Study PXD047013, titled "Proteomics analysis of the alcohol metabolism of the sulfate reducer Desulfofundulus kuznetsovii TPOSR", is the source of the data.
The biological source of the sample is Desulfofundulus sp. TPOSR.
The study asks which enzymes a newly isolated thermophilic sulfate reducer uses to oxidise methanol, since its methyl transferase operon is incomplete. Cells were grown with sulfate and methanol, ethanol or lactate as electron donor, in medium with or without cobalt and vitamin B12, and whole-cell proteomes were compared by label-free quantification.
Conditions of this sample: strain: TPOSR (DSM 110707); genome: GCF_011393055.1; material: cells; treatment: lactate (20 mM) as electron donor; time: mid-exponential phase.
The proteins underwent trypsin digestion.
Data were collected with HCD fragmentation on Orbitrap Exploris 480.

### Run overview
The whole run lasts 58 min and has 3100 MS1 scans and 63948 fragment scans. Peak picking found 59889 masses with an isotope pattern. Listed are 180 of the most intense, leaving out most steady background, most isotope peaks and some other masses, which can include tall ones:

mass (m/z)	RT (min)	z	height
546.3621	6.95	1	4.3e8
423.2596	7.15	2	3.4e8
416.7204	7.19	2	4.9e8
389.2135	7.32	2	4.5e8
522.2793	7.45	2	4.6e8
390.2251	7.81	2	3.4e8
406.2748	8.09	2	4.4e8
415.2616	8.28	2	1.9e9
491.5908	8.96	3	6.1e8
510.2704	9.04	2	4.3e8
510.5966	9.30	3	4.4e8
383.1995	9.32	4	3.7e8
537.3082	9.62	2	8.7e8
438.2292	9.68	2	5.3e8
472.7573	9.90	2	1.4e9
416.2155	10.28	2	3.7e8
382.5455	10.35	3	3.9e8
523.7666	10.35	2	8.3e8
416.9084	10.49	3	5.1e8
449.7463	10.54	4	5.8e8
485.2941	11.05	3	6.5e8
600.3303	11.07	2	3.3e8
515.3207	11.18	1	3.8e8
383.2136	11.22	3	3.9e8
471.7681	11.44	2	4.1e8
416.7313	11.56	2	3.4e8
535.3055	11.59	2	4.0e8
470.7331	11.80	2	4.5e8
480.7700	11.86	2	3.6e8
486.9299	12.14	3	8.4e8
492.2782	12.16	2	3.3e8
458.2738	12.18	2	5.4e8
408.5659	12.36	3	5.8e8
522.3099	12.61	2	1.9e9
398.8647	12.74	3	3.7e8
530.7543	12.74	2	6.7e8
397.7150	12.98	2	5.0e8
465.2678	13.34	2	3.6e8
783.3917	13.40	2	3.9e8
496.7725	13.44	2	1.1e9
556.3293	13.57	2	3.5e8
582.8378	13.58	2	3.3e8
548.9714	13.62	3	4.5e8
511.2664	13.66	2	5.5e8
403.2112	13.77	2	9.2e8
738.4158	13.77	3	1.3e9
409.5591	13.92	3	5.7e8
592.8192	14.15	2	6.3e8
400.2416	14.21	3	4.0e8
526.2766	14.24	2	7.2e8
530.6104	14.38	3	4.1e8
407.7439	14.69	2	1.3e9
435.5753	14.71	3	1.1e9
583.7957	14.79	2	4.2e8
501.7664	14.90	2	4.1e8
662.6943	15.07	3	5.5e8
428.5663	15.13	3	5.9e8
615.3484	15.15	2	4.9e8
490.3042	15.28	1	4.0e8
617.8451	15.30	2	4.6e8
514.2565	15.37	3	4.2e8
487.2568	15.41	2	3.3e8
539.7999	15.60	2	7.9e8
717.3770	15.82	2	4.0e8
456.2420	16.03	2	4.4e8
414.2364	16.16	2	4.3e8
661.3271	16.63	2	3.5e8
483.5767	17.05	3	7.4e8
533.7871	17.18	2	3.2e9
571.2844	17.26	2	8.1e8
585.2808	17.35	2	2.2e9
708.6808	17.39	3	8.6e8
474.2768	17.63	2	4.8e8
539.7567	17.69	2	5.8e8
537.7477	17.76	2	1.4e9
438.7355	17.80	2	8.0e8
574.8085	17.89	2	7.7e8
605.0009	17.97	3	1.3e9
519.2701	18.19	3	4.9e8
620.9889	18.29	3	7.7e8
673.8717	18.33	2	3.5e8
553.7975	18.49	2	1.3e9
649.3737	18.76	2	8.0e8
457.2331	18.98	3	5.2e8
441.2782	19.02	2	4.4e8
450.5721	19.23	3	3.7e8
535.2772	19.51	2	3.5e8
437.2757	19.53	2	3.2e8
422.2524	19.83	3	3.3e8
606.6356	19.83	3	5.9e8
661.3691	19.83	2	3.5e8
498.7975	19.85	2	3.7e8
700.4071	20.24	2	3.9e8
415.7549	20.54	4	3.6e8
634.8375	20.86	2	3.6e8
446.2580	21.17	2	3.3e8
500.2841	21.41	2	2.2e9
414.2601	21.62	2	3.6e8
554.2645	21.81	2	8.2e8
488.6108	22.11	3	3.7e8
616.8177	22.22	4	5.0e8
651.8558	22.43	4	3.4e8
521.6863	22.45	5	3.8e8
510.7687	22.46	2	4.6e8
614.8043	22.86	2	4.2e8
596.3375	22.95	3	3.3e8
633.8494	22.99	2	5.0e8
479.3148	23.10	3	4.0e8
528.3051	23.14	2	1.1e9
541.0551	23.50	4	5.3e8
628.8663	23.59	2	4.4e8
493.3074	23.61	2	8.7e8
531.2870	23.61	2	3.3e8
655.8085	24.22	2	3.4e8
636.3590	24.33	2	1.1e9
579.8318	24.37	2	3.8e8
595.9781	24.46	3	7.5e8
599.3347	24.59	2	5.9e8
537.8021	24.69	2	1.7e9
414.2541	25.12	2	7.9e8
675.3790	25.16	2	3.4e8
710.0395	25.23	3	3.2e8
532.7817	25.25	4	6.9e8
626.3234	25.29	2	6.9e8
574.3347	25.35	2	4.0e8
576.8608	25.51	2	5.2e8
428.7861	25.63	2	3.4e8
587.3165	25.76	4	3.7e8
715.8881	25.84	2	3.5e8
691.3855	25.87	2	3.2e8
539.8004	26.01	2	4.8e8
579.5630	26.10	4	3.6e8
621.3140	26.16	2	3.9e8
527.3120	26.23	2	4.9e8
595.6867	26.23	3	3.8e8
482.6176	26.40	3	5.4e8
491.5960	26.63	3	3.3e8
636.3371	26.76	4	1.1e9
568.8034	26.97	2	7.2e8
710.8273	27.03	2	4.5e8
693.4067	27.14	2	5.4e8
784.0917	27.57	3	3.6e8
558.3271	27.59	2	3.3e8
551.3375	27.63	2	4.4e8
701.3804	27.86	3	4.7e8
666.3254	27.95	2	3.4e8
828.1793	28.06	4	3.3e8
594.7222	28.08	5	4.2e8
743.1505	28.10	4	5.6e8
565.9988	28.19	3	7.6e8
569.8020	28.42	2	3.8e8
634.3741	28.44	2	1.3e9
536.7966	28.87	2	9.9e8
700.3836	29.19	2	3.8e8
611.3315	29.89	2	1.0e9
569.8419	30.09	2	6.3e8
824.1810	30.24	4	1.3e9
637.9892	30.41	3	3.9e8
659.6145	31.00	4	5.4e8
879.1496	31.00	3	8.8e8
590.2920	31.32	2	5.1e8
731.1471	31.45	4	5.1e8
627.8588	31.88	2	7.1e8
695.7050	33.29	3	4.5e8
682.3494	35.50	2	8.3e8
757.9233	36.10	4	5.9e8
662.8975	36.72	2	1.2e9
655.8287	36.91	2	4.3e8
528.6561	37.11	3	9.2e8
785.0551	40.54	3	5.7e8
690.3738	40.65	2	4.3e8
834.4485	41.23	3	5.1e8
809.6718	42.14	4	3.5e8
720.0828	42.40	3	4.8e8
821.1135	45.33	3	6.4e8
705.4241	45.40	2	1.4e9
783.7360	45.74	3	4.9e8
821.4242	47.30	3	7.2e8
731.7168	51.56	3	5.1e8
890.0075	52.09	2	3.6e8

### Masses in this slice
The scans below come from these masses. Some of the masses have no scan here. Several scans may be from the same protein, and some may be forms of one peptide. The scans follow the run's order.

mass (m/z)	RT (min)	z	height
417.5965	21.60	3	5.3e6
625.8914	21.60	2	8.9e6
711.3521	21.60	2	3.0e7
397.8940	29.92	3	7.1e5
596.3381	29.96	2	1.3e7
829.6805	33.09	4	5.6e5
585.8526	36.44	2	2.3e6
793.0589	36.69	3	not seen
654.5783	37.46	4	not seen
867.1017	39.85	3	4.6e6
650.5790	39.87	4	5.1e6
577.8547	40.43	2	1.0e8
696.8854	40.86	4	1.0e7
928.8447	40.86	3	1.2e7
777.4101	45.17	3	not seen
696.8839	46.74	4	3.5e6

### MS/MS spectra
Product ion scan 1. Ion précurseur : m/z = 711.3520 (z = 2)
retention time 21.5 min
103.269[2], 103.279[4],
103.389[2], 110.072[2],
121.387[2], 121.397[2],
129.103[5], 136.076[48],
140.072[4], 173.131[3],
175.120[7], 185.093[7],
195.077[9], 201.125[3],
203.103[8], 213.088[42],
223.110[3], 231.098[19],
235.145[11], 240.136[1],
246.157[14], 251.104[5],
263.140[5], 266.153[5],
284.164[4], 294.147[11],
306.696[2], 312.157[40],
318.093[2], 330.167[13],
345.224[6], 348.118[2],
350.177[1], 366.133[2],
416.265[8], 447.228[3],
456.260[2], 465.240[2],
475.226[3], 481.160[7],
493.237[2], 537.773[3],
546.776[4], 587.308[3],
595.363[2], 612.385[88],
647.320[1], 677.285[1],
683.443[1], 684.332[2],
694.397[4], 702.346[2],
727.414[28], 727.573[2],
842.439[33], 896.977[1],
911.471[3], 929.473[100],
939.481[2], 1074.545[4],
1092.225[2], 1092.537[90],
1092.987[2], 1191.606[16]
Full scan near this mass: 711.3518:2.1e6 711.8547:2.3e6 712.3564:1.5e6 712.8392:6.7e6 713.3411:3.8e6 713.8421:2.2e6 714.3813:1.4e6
Annotation:
ion	m/z
y_1	175.120
y_2	246.157
y_3	345.224
y_4	416.265
y_6	612.385
y_6²⁺	306.696
y_7	727.414
y_8	842.439
y_9	929.473
y_9²⁺	465.240
y_10	1092.537
y_10²⁺	546.776
y_11	1191.606
b_2	231.098
b_3	330.167
b_4	493.237
y_6-NH3	595.363
y_9-H2O	911.471
y_10-H2O²⁺	537.773
b_2-H2O	213.088
b_3-H2O	312.157
b_6-H2O	677.285
a_2	203.103
p-H2O²⁺	702.346
int. TV-CO	173.131
int. TV	201.125
int. YS-CO	223.110
int. VY-CO	235.145
int. YS	251.104
int. VY	263.140
int. SDD	318.093
int. YSD-H2O	348.118
int. YSD	366.133
int. YSDD	481.160
immonium Y	136.076
Assignment: ETVYSDDPVAVAR
Confidence: high
From: 1-(5-phosphoribosyl)-5-[(5-phosphoribosylamino)methylideneamino] imidazole-4-carboxamide isomerase (hisA, A0A1M6IUJ5, Desulfofundulus thermosubterraneus)

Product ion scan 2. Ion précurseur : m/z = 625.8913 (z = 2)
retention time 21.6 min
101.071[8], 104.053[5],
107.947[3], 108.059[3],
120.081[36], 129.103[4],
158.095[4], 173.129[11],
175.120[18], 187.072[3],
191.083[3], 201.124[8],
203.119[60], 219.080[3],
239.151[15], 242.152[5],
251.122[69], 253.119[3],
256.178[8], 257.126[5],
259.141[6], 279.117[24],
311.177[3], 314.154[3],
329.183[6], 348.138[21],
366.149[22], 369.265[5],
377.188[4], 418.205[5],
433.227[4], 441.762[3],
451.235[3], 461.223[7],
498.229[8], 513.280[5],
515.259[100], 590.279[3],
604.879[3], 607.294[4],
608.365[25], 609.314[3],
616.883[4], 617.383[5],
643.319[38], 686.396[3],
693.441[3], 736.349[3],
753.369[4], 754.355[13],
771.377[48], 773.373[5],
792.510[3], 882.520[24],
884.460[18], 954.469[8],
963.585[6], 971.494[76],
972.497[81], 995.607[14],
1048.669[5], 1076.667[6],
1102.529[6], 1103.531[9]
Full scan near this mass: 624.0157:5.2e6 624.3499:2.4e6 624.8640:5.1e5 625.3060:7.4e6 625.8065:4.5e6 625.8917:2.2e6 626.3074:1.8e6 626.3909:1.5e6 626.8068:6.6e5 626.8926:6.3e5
Annotation:
ion	m/z
y_1	175.120
y_7	686.396
y_9	882.520
y_9²⁺	441.762
y_10	995.607
b_2	256.178
b_3	369.265
b_6	693.441
b_7	792.510
b_10	963.585
b_11	1076.667
y_1-NH3	158.095
b_2-NH3	239.151
a_11	1048.669
p-H2O²⁺	616.883
p-NH3²⁺	617.383
immonium Q	101.071
Assignment: VRIPVQVGGGIR
Confidence: fairly high
From: 1-(5-phosphoribosyl)-5-[(5-phosphoribosylamino)methylideneamino] imidazole-4-carboxamide isomerase (hisA, A0A1M6IUJ5, Desulfofundulus thermosubterraneus)

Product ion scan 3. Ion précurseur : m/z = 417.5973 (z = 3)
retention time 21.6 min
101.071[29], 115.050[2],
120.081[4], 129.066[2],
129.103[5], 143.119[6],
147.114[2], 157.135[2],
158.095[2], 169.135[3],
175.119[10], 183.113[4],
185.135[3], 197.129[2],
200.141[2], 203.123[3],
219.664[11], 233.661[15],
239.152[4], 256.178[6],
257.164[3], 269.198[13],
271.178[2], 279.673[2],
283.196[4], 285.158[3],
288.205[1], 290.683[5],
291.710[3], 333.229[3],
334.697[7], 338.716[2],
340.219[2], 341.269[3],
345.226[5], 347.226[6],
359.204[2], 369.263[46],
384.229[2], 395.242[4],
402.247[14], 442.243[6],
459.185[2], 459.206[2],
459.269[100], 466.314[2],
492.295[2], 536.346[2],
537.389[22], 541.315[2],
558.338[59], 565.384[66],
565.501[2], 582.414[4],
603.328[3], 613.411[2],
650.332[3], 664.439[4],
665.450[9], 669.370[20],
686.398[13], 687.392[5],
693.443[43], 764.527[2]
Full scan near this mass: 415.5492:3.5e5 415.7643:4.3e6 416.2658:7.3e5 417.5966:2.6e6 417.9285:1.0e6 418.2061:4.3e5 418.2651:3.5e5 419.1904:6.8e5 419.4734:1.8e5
The same neutral mass as scan 2, at another charge and at about the same time. Recurring here: that scan's b_2, b_3, b_6, y_1 and y_7.
Annotation:
ion	m/z
y_1	175.119
y_2	288.205
y_3	345.226
y_4	402.247
y_5	459.269
y_6	558.338
y_6²⁺	279.673
y_7	686.398
b_2	256.178
b_3	369.263
b_3²⁺	185.135
b_4	466.314
b_4²⁺	233.661
b_5	565.384
b_5²⁺	283.196
b_6	693.443
b_6²⁺	347.226
y_1-NH3	158.095
y_2-NH3	271.178
y_5-NH3	442.243
y_6-NH3	541.315
y_7-NH3	669.370
b_2-NH3	239.152
b_6-NH3²⁺	338.716
a_3	341.269
a_5	537.389
a_6	665.450
int. GG	115.050
int. PV-CO	169.135
int. PV	197.129
int. QVG	285.158
immonium Q	101.071
Assignment: VRIPVQVGGGIR
Confidence: high
From: 1-(5-phosphoribosyl)-5-[(5-phosphoribosylamino)methylideneamino] imidazole-4-carboxamide isomerase (hisA, A0A1M6IUJ5, Desulfofundulus thermosubterraneus)

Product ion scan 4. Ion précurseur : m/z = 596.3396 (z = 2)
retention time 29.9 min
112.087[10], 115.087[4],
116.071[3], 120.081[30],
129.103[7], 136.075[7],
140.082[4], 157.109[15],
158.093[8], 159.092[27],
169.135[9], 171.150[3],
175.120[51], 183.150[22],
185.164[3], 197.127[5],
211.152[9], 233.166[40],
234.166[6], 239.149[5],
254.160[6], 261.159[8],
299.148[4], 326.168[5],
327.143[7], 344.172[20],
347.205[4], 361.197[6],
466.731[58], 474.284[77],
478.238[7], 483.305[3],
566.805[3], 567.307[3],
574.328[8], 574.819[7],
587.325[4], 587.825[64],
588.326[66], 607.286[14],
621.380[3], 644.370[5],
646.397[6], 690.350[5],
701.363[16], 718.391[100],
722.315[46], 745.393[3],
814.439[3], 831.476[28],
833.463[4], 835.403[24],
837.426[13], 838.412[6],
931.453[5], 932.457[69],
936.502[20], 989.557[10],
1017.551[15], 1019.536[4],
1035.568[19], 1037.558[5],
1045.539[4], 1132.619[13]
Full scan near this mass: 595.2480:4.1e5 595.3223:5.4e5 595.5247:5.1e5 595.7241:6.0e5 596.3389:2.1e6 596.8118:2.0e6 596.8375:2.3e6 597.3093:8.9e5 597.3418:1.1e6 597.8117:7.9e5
Annotation:
ion	m/z
y_1	175.120
y_2	361.197
y_3	474.284
y_5	690.350
y_6	837.426
y_7	936.502
y_8	1035.568
b_6	718.391
b_7	831.476
b_8	1017.551
y_1-H2O	157.109
y_1-NH3	158.093
y_2-NH3	344.172
b_2-NH3	239.149
b_6-NH3	701.363
b_7-NH3	814.439
a_8	989.557
p-H2O²⁺	587.325
p-NH3²⁺	587.825
immonium R-NH3	112.087
immonium F	120.081
immonium W	159.092
p-NH3²⁺+i	588.326
Assignment: RVVFTDIWR
Confidence: high
From: 1-(5-phosphoribosyl)-5-[(5-phosphoribosylamino)methylideneamino] imidazole-4-carboxamide isomerase (hisA, A0A1M6IUJ5, Desulfofundulus thermosubterraneus)
Further peaks fit a co-eluting peptide: FIPLDEMATR (2+), giving b_2 261.159, y_3 347.205, y_5 607.286, y_6 722.315, y_7 835.403, y_8 932.457, y_9 1045.539

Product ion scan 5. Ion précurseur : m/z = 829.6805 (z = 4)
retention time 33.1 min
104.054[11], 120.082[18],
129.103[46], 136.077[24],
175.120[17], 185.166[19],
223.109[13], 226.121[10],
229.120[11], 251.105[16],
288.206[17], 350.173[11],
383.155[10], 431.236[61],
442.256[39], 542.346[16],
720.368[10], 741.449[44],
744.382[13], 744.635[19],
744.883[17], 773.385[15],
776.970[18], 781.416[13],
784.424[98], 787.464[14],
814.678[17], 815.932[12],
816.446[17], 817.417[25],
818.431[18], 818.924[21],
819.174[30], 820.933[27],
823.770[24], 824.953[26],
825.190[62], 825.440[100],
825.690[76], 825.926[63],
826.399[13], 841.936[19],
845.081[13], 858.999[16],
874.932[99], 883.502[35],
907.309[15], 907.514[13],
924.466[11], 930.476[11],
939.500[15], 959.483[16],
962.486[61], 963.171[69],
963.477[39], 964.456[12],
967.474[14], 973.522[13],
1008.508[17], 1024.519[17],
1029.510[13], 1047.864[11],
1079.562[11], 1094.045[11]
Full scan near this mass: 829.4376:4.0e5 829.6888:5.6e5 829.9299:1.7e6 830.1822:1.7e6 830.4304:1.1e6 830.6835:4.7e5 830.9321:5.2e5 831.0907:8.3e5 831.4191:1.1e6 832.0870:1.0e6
Annotation:
ion	m/z
y_1	175.120
y_4	431.236
y_14²⁺	784.424
y_15²⁺	841.936
y_22³⁺	845.081
y_26⁴⁺	744.382
b_14²⁺	817.417
b_15²⁺	874.932
b_18²⁺	1008.508
b_21³⁺	781.416
b_25³⁺	962.486
b_28³⁺	1047.864
a_2	185.166
int. VYS	350.173
immonium Y	136.077
y_26⁴⁺+i	744.635
y_26⁴⁺+2i	744.883
Assignment: LVEGRLDRETVYSDDPVAVARLWEDQGAR
Confidence: fairly high
From: 1-(5-phosphoribosyl)-5-[(5-phosphoribosylamino)methylideneamino] imidazole-4-carboxamide isomerase (hisA, A0A1M6IUJ5, Desulfofundulus thermosubterraneus)

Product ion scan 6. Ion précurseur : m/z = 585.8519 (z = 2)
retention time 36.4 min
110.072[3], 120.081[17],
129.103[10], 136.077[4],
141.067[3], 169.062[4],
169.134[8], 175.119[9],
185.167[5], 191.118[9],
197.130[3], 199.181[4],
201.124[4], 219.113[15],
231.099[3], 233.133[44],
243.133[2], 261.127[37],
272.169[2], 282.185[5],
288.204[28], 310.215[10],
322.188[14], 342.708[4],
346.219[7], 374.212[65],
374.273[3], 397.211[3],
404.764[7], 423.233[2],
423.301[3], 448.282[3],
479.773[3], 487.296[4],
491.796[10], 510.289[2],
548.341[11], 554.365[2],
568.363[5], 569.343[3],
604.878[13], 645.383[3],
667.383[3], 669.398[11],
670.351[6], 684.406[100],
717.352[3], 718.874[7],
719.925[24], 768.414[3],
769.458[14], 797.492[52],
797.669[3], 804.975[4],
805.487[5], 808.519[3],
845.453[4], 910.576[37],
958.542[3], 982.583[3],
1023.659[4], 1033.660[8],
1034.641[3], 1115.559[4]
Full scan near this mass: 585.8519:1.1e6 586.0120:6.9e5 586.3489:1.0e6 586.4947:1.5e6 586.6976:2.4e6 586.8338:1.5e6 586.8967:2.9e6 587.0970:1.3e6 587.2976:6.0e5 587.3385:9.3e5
Annotation:
ion	m/z
y_1	175.119
y_2	288.204
y_6	684.406
y_6²⁺	342.708
y_7	797.492
y_8	910.576
y_9	1023.659
b_2	261.127
b_3	374.212
b_4	487.296
y_5-H2O	569.343
y_6-NH3	667.383
b_2-CH4SO	197.130
b_3-CH4SO	310.215
b_4-CH4SO	423.301
a_2	233.133
a_3	346.219
int. IPA	282.185
int. PAID	397.211
Assignment: M[+15.9949]LIIPAIDLR
Confidence: high
From: 1-(5-phosphoribosyl)-5-[(5-phosphoribosylamino)methylideneamino] imidazole-4-carboxamide isomerase (hisA, A0A1M6IUJ5, Desulfofundulus thermosubterraneus)

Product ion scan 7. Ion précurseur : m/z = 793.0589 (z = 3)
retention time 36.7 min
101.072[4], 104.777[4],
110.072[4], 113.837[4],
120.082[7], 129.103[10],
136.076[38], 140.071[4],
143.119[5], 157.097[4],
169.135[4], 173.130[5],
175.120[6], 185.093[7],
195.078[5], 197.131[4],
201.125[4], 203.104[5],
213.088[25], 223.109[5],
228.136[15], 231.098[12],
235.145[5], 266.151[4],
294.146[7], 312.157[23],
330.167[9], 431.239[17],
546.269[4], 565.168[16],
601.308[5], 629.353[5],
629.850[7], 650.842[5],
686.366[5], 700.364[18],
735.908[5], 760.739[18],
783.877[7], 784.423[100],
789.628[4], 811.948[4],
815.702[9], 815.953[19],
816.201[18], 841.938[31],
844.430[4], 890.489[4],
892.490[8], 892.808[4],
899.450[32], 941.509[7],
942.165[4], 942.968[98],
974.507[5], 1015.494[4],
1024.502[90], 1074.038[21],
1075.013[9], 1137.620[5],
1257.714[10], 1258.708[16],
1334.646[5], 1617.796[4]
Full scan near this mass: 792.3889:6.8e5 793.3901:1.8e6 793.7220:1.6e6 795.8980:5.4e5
Compared with scan 5, this peptide measures about 938.54 Da lighter. Recurring here: that scan's y_1, y_4, y_14²⁺ and y_15²⁺.
Annotation:
ion	m/z
y_1	175.120
y_4	431.239
y_5	546.269
y_10²⁺	601.308
y_11²⁺	650.842
y_12²⁺	686.366
y_13²⁺	735.908
y_14²⁺	784.423
y_15²⁺	841.938
y_16²⁺	899.450
y_17²⁺	942.968
y_18²⁺	1024.502
y_19²⁺	1074.038
b_2	231.098
b_3	330.167
y_18-H2O²⁺	1015.494
b_2-H2O	213.088
b_3-H2O	312.157
a_2	203.104
int. PV-CO	169.135
int. TV-CO	173.130
int. PV	197.131
int. TV	201.125
immonium Q	101.072
immonium Y	136.076
Assignment: ETVYSDDPVAVARLWEDQGAR
Confidence: high
From: 1-(5-phosphoribosyl)-5-[(5-phosphoribosylamino)methylideneamino] imidazole-4-carboxamide isomerase (hisA, A0A1M6IUJ5, Desulfofundulus thermosubterraneus)

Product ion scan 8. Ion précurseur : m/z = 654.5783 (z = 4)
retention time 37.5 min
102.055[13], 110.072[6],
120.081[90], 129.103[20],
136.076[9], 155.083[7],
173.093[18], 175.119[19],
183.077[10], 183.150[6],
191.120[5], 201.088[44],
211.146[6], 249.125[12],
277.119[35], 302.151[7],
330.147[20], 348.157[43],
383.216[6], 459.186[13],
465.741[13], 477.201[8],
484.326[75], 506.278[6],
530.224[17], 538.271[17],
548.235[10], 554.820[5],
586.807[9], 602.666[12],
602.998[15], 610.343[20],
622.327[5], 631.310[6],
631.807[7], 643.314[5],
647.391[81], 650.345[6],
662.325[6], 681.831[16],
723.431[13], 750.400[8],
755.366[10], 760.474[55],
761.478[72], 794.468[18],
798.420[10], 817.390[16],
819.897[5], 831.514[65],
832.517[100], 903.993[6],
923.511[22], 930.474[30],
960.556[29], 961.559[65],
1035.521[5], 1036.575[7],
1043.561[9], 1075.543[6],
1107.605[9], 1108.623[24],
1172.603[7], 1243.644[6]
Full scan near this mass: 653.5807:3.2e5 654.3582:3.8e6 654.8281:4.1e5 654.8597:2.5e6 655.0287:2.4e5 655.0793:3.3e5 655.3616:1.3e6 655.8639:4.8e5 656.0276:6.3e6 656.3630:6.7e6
Annotation:
ion	m/z
y_1	175.119
y_8	1075.543
y_8²⁺	538.271
y_10²⁺	631.310
y_11²⁺	681.831
y_12²⁺	755.366
b_6	750.400
b_9	1035.521
y_8-CH4SO²⁺	506.278
immonium E	102.055
immonium H	110.072
immonium F	120.081
y_10²⁺+i	631.807
Assignment: WLHVVDLDGAFTGEPKNWDM[+15.9949]IR
Confidence: fairly high
From: 1-(5-phosphoribosyl)-5-[(5-phosphoribosylamino)methylideneamino] imidazole-4-carboxamide isomerase (hisA, A0A1M6IUJ5, Desulfofundulus thermosubterraneus)
Further peaks fit a co-eluting peptide: EAFEALYPLVR (2+), giving b_2 201.088, b_3 348.157, b_4 477.201, y_4 484.326, b_5 548.235, y_5 647.391, y_6 760.474, y_7 831.514, y_8 960.556

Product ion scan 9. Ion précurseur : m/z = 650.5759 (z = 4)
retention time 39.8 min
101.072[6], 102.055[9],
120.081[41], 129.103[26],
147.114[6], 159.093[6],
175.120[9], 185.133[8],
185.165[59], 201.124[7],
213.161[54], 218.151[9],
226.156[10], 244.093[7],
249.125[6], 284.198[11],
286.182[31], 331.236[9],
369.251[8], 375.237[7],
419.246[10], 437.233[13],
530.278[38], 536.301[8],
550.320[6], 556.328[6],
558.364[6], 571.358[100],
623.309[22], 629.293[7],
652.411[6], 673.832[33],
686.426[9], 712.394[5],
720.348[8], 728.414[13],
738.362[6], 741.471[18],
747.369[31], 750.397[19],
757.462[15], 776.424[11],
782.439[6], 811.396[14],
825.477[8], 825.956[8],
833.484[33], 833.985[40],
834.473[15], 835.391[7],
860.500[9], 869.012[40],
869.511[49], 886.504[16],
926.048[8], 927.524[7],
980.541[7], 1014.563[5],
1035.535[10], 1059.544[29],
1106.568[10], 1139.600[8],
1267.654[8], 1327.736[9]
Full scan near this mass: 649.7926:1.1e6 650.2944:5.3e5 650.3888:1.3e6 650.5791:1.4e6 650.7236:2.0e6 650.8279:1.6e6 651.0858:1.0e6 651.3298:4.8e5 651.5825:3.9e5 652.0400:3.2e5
Compared with scan 8, the neutral mass is about 16.01 Da lighter. The peaks in common include scan 8's b_6, b_9 and y_1. Shifted by that mass, divided by the ion's charge: scan 8's y_8 to 1059.544, y_8²⁺ to 530.278, y_10²⁺ to 623.309, y_11²⁺ to 673.832, y_12²⁺ to 747.369.
Annotation:
ion	m/z
y_1	175.120
y_3	419.246
y_5	720.348
y_8	1059.544
y_8²⁺	530.278
y_10²⁺	623.309
y_11²⁺	673.832
y_12²⁺	747.369
y_14²⁺	811.396
b_3	437.233
b_4	536.301
b_6	750.397
b_9	1035.535
b_10	1106.568
y_12-H2O²⁺	738.362
int. DGA	244.093
immonium E	102.055
immonium F	120.081
immonium W	159.093
Assignment: WLHVVDLDGAFTGEPKNWDMIR
Confidence: high
From: 1-(5-phosphoribosyl)-5-[(5-phosphoribosylamino)methylideneamino] imidazole-4-carboxamide isomerase (hisA, A0A1M6IUJ5, Desulfofundulus thermosubterraneus)

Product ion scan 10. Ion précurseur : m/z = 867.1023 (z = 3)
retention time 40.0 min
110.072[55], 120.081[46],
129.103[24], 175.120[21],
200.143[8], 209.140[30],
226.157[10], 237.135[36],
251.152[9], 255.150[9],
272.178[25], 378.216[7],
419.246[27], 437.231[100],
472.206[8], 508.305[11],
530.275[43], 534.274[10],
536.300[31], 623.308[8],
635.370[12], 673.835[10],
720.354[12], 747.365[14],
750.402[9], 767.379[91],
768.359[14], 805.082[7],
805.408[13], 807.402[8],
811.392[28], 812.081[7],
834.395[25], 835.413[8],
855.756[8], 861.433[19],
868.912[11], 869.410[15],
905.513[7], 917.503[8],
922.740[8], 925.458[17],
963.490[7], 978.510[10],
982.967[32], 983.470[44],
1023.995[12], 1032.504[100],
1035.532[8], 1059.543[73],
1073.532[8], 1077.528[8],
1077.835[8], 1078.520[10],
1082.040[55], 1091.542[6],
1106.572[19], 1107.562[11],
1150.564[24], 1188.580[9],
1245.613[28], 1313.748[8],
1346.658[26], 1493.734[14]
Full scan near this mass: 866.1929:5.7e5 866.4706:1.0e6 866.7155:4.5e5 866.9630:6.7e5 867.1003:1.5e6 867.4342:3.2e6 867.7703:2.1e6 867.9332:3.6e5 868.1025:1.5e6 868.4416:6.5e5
Same neutral mass as scan 9, at another charge and at about the same time. The peaks in common include scan 9's y_3, y_5, y_8, y_8²⁺, y_10²⁺, y_11²⁺, y_12²⁺ and y_14²⁺.
Annotation:
ion	m/z
y_1	175.120
y_3	419.246
y_4	534.274
y_5	720.354
y_6	834.395
y_8	1059.543
y_8²⁺	530.275
y_9	1188.580
y_10	1245.613
y_10²⁺	623.308
y_11	1346.658
y_11²⁺	673.835
y_12	1493.734
y_12²⁺	747.365
y_14²⁺	811.392
y_15²⁺	868.912
y_16²⁺	925.458
y_17²⁺	982.967
y_18²⁺	1032.504
y_19²⁺	1082.040
y_20²⁺	1150.564
y_20³⁺	767.379
b_3	437.231
b_4	536.300
b_5	635.370
b_6	750.402
b_8	978.510
b_9	1035.532
b_10	1106.572
y_18-NH3²⁺	1023.995
y_19-NH3²⁺	1073.532
a_2	272.178
a_4	508.305
p-NH3³⁺	861.433
int. HV-CO	209.140
int. PK	226.157
int. HV	237.135
int. LH	251.152
immonium H	110.072
immonium F	120.081
y_15²⁺+i	869.410
y_17²⁺+i	983.470
Assignment: WLHVVDLDGAFTGEPKNWDMIR
Confidence: high
From: 1-(5-phosphoribosyl)-5-[(5-phosphoribosylamino)methylideneamino] imidazole-4-carboxamide isomerase (hisA, A0A1M6IUJ5, Desulfofundulus thermosubterraneus)

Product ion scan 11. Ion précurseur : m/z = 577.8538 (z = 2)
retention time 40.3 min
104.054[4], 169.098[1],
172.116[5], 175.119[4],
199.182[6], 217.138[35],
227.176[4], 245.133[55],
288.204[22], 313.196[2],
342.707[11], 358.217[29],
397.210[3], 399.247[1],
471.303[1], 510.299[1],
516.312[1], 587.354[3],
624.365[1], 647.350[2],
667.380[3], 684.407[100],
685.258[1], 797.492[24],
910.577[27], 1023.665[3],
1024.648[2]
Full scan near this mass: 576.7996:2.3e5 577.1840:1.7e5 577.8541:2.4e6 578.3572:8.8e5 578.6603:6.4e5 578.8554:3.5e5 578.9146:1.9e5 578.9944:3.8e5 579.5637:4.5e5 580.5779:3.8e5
Relative to scan 6, the neutral mass is about 16.00 Da lighter. Recurring here: scan 6's y_1, y_2, y_6, y_6²⁺, y_7, y_8 and y_9. Shifted by that mass: scan 6's b_2 to 245.133, b_3 to 358.217, b_4 to 471.303.
Annotation:
ion	m/z
y_1	175.119
y_2	288.204
y_4	516.312
y_5	587.354
y_6	684.407
y_6²⁺	342.707
y_7	797.492
y_7²⁺	399.247
y_8	910.577
y_9	1023.665
b_2	245.133
b_3	358.217
b_4	471.303
y_6-NH3	667.380
a_2	217.138
int. PA	169.098
int. LI-CO	199.182
int. LI	227.176
int. PAID	397.210
immonium M	104.054
Assignment: MLIIPAIDLR
Confidence: high
From: 1-(5-phosphoribosyl)-5-[(5-phosphoribosylamino)methylideneamino] imidazole-4-carboxamide isomerase (hisA, A0A1M6IUJ5, Desulfofundulus thermosubterraneus)

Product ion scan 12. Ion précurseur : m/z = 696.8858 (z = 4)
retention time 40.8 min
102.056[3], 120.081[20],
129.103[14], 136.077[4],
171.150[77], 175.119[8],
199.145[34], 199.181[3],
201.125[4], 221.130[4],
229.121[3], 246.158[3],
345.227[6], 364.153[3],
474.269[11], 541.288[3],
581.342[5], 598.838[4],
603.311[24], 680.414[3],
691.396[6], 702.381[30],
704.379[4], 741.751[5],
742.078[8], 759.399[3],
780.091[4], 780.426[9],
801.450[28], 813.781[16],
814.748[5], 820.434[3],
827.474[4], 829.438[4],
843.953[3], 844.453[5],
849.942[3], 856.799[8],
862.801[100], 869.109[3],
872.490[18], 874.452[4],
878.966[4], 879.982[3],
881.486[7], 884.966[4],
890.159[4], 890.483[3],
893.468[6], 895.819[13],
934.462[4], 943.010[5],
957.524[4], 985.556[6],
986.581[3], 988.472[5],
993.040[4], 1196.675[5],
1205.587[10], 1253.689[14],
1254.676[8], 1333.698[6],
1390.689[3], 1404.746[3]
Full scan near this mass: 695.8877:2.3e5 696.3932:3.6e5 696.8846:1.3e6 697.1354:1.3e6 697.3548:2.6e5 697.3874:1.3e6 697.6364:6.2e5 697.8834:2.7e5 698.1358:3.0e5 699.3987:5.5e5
Annotation:
ion	m/z
y_1	175.119
y_2	246.158
y_3	345.227
y_4	474.269
y_5	603.311
y_6	702.381
y_7	801.450
y_8	872.490
y_11	1196.675
y_11²⁺	598.838
y_12	1253.689
y_13²⁺	691.396
y_20³⁺	741.751
y_21³⁺	780.091
y_22³⁺	813.781
y_23³⁺	862.801
y_24³⁺	895.819
b_2	199.145
a_2	171.150
int. DI-CO	201.125
int. DI	229.121
int. FTD	364.153
immonium E	102.056
immonium F	120.081
y_21³⁺+i	780.426
Assignment: VVFTDIWRDGTLKGPNLAVVEEVAR
Confidence: high
From: 1-(5-phosphoribosyl)-5-[(5-phosphoribosylamino)methylideneamino] imidazole-4-carboxamide isomerase (hisA, A0A1M6IUJ5, Desulfofundulus thermosubterraneus)

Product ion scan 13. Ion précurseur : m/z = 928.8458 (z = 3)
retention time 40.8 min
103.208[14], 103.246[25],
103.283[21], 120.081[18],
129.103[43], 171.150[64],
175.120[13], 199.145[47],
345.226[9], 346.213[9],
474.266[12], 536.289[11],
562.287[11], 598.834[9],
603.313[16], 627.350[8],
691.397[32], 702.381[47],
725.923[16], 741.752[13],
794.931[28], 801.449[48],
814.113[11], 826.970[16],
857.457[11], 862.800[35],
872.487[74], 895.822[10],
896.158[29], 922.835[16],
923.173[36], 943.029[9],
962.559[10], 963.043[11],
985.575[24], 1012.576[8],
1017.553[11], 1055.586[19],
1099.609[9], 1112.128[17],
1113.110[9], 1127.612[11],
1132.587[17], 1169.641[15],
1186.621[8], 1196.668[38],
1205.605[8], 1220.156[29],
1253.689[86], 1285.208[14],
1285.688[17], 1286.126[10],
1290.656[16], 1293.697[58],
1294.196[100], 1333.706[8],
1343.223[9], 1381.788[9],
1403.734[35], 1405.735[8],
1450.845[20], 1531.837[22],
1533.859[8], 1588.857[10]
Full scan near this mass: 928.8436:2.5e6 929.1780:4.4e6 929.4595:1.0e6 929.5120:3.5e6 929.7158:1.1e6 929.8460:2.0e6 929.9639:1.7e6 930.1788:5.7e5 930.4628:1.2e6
Same neutral mass as scan 12, at another charge and at about the same time. Shared peaks include that scan's y_7, y_8, y_11, y_11²⁺, y_12, y_13²⁺, y_23³⁺ and y_24³⁺.
Annotation:
ion	m/z
y_1	175.120
y_3	345.226
y_4	474.266
y_5	603.313
y_6	702.381
y_7	801.449
y_8	872.487
y_9	985.575
y_10	1099.609
y_11	1196.668
y_11²⁺	598.834
y_12	1253.689
y_12²⁺	627.350
y_13	1381.788
y_13²⁺	691.397
y_16²⁺	826.970
y_19²⁺	1055.586
y_20²⁺	1112.128
y_21²⁺	1169.641
y_22²⁺	1220.156
y_23²⁺	1293.697
y_23³⁺	862.800
y_24²⁺	1343.223
y_24³⁺	895.822
b_2	199.145
b_3	346.213
b_5	562.287
b_8	1017.553
b_9	1132.587
b_11	1290.656
b_12	1403.734
b_13	1531.837
b_14	1588.857
b_14²⁺	794.931
a_2	171.150
p-H2O³⁺	922.835
p-NH3³⁺	923.173
immonium F	120.081
y_24³⁺+i	896.158
y_23²⁺+i	1294.196
Assignment: VVFTDIWRDGTLKGPNLAVVEEVAR
Confidence: high
From: 1-(5-phosphoribosyl)-5-[(5-phosphoribosylamino)methylideneamino] imidazole-4-carboxamide isomerase (hisA, A0A1M6IUJ5, Desulfofundulus thermosubterraneus)

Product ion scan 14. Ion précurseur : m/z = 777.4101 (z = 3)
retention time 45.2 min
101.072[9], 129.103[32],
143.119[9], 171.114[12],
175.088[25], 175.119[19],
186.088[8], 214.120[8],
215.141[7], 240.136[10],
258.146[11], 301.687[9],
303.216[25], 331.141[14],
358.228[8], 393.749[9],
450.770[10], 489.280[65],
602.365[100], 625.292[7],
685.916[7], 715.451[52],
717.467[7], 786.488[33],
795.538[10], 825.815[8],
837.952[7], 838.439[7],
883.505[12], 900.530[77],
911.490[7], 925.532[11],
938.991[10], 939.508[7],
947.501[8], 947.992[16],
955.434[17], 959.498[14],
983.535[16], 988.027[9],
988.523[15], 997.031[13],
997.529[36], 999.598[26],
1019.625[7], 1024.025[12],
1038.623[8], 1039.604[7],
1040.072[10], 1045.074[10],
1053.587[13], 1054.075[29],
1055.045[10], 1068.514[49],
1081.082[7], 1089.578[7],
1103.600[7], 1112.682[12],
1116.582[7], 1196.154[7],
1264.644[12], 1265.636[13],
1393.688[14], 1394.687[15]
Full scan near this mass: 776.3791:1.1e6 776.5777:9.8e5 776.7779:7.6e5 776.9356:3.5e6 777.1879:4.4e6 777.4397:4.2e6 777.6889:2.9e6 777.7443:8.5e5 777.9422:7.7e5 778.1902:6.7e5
Annotation:
ion	m/z
y_10	1089.578
y_16²⁺	837.952
y_18²⁺	959.498
y_19²⁺	1024.025
b_2	171.114
y_1-H2O	129.103
a_2	143.119
Assignment: VAIEGWGVTAEKNALELAAEMK
Confidence: low
From: 1-(5-phosphoribosyl)-5-[(5-phosphoribosylamino)methylideneamino] imidazole-4-carboxamide isomerase (hisA, A0A1M6IUJ5, Desulfofundulus thermosubterraneus), if the peptide is right

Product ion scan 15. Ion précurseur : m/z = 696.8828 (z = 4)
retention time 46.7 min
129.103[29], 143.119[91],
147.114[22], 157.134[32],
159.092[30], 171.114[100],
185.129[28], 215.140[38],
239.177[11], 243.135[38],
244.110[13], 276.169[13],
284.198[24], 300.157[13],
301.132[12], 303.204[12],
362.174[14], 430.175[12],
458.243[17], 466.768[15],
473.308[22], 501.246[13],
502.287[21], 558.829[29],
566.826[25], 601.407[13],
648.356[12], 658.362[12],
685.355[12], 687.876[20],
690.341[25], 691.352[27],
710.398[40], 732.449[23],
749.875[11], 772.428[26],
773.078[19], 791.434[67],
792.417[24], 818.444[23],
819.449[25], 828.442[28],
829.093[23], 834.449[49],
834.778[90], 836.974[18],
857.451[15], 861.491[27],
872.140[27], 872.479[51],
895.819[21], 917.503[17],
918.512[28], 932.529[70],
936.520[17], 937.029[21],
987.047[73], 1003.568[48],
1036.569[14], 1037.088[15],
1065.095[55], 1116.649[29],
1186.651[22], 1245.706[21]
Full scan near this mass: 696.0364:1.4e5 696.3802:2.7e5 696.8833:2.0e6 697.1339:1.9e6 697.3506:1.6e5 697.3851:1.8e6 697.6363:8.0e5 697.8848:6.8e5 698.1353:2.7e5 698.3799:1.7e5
Annotation:
ion	m/z
y_1	147.114
y_3	303.204
y_5	473.308
y_6	601.407
y_7	732.449
y_8	861.491
y_9	932.529
y_9²⁺	466.768
y_10	1003.568
y_10²⁺	502.287
y_11	1116.649
y_11²⁺	558.829
y_15²⁺	772.428
y_18²⁺	936.520
y_19²⁺	987.047
y_19³⁺	658.362
y_21²⁺	1065.095
y_21³⁺	710.398
y_23²⁺	1186.651
y_23³⁺	791.434
y_24³⁺	834.449
y_25³⁺	872.140
y_26³⁺	895.819
b_2	171.114
b_3	284.198
y_1-H2O	129.103
a_2	143.119
int. AI-CO	157.134
int. AI	185.129
int. IE-CO	215.140
int. IE	243.135
int. GW	244.110
int. IEG	300.157
int. GWG	301.132
int. EGWG	430.175
immonium W	159.092
y_24³⁺+i	834.778
y_25³⁺+i	872.479
y_18²⁺+i	937.029
Assignment: VAIEGWGVTAEKNALELAAEMKGLGVK
Confidence: high
From: 1-(5-phosphoribosyl)-5-[(5-phosphoribosylamino)methylideneamino] imidazole-4-carboxamide isomerase (hisA, A0A1M6IUJ5, Desulfofundulus thermosubterraneus)

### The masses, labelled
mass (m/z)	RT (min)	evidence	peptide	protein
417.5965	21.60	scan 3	VRIPVQVGGGIR	hisA
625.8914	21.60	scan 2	VRIPVQVGGGIR	hisA
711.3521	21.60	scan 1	ETVYSDDPVAVAR	hisA
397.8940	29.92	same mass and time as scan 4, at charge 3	RVVFTDIWR	hisA
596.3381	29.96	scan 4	RVVFTDIWR	hisA
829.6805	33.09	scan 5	LVEGRLDRETVYSDDPVAVARLWEDQGAR	hisA
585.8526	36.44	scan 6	M[+15.9949]LIIPAIDLR	hisA
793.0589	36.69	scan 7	ETVYSDDPVAVARLWEDQGAR	hisA
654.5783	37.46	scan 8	WLHVVDLDGAFTGEPKNWDM[+15.9949]IR	hisA
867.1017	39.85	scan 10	WLHVVDLDGAFTGEPKNWDMIR	hisA
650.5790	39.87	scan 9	WLHVVDLDGAFTGEPKNWDMIR	hisA
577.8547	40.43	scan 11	MLIIPAIDLR	hisA
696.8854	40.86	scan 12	VVFTDIWRDGTLKGPNLAVVEEVAR	hisA
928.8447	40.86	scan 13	VVFTDIWRDGTLKGPNLAVVEEVAR	hisA
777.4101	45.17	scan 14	VAIEGWGVTAEKNALELAAEMK (uncertain)	hisA, if the peptide is right
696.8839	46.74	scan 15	VAIEGWGVTAEKNALELAAEMKGLGVK	hisA

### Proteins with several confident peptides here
- Scans 1, 2, 3, 4, 5, 6, 7, 8, 9, 10, 11, 12, 13 and 15: 9 peptides of 1-(5-phosphoribosyl)-5-[(5-phosphoribosylamino)methylideneamino] imidazole-4-carboxamide isomerase (hisA, A0A1M6IUJ5, Desulfofundulus thermosubterraneus). These scans cover residues 1-10, 17-67, 73-84 and 135-187 of its 248 residues. Scan 14 may belong here too.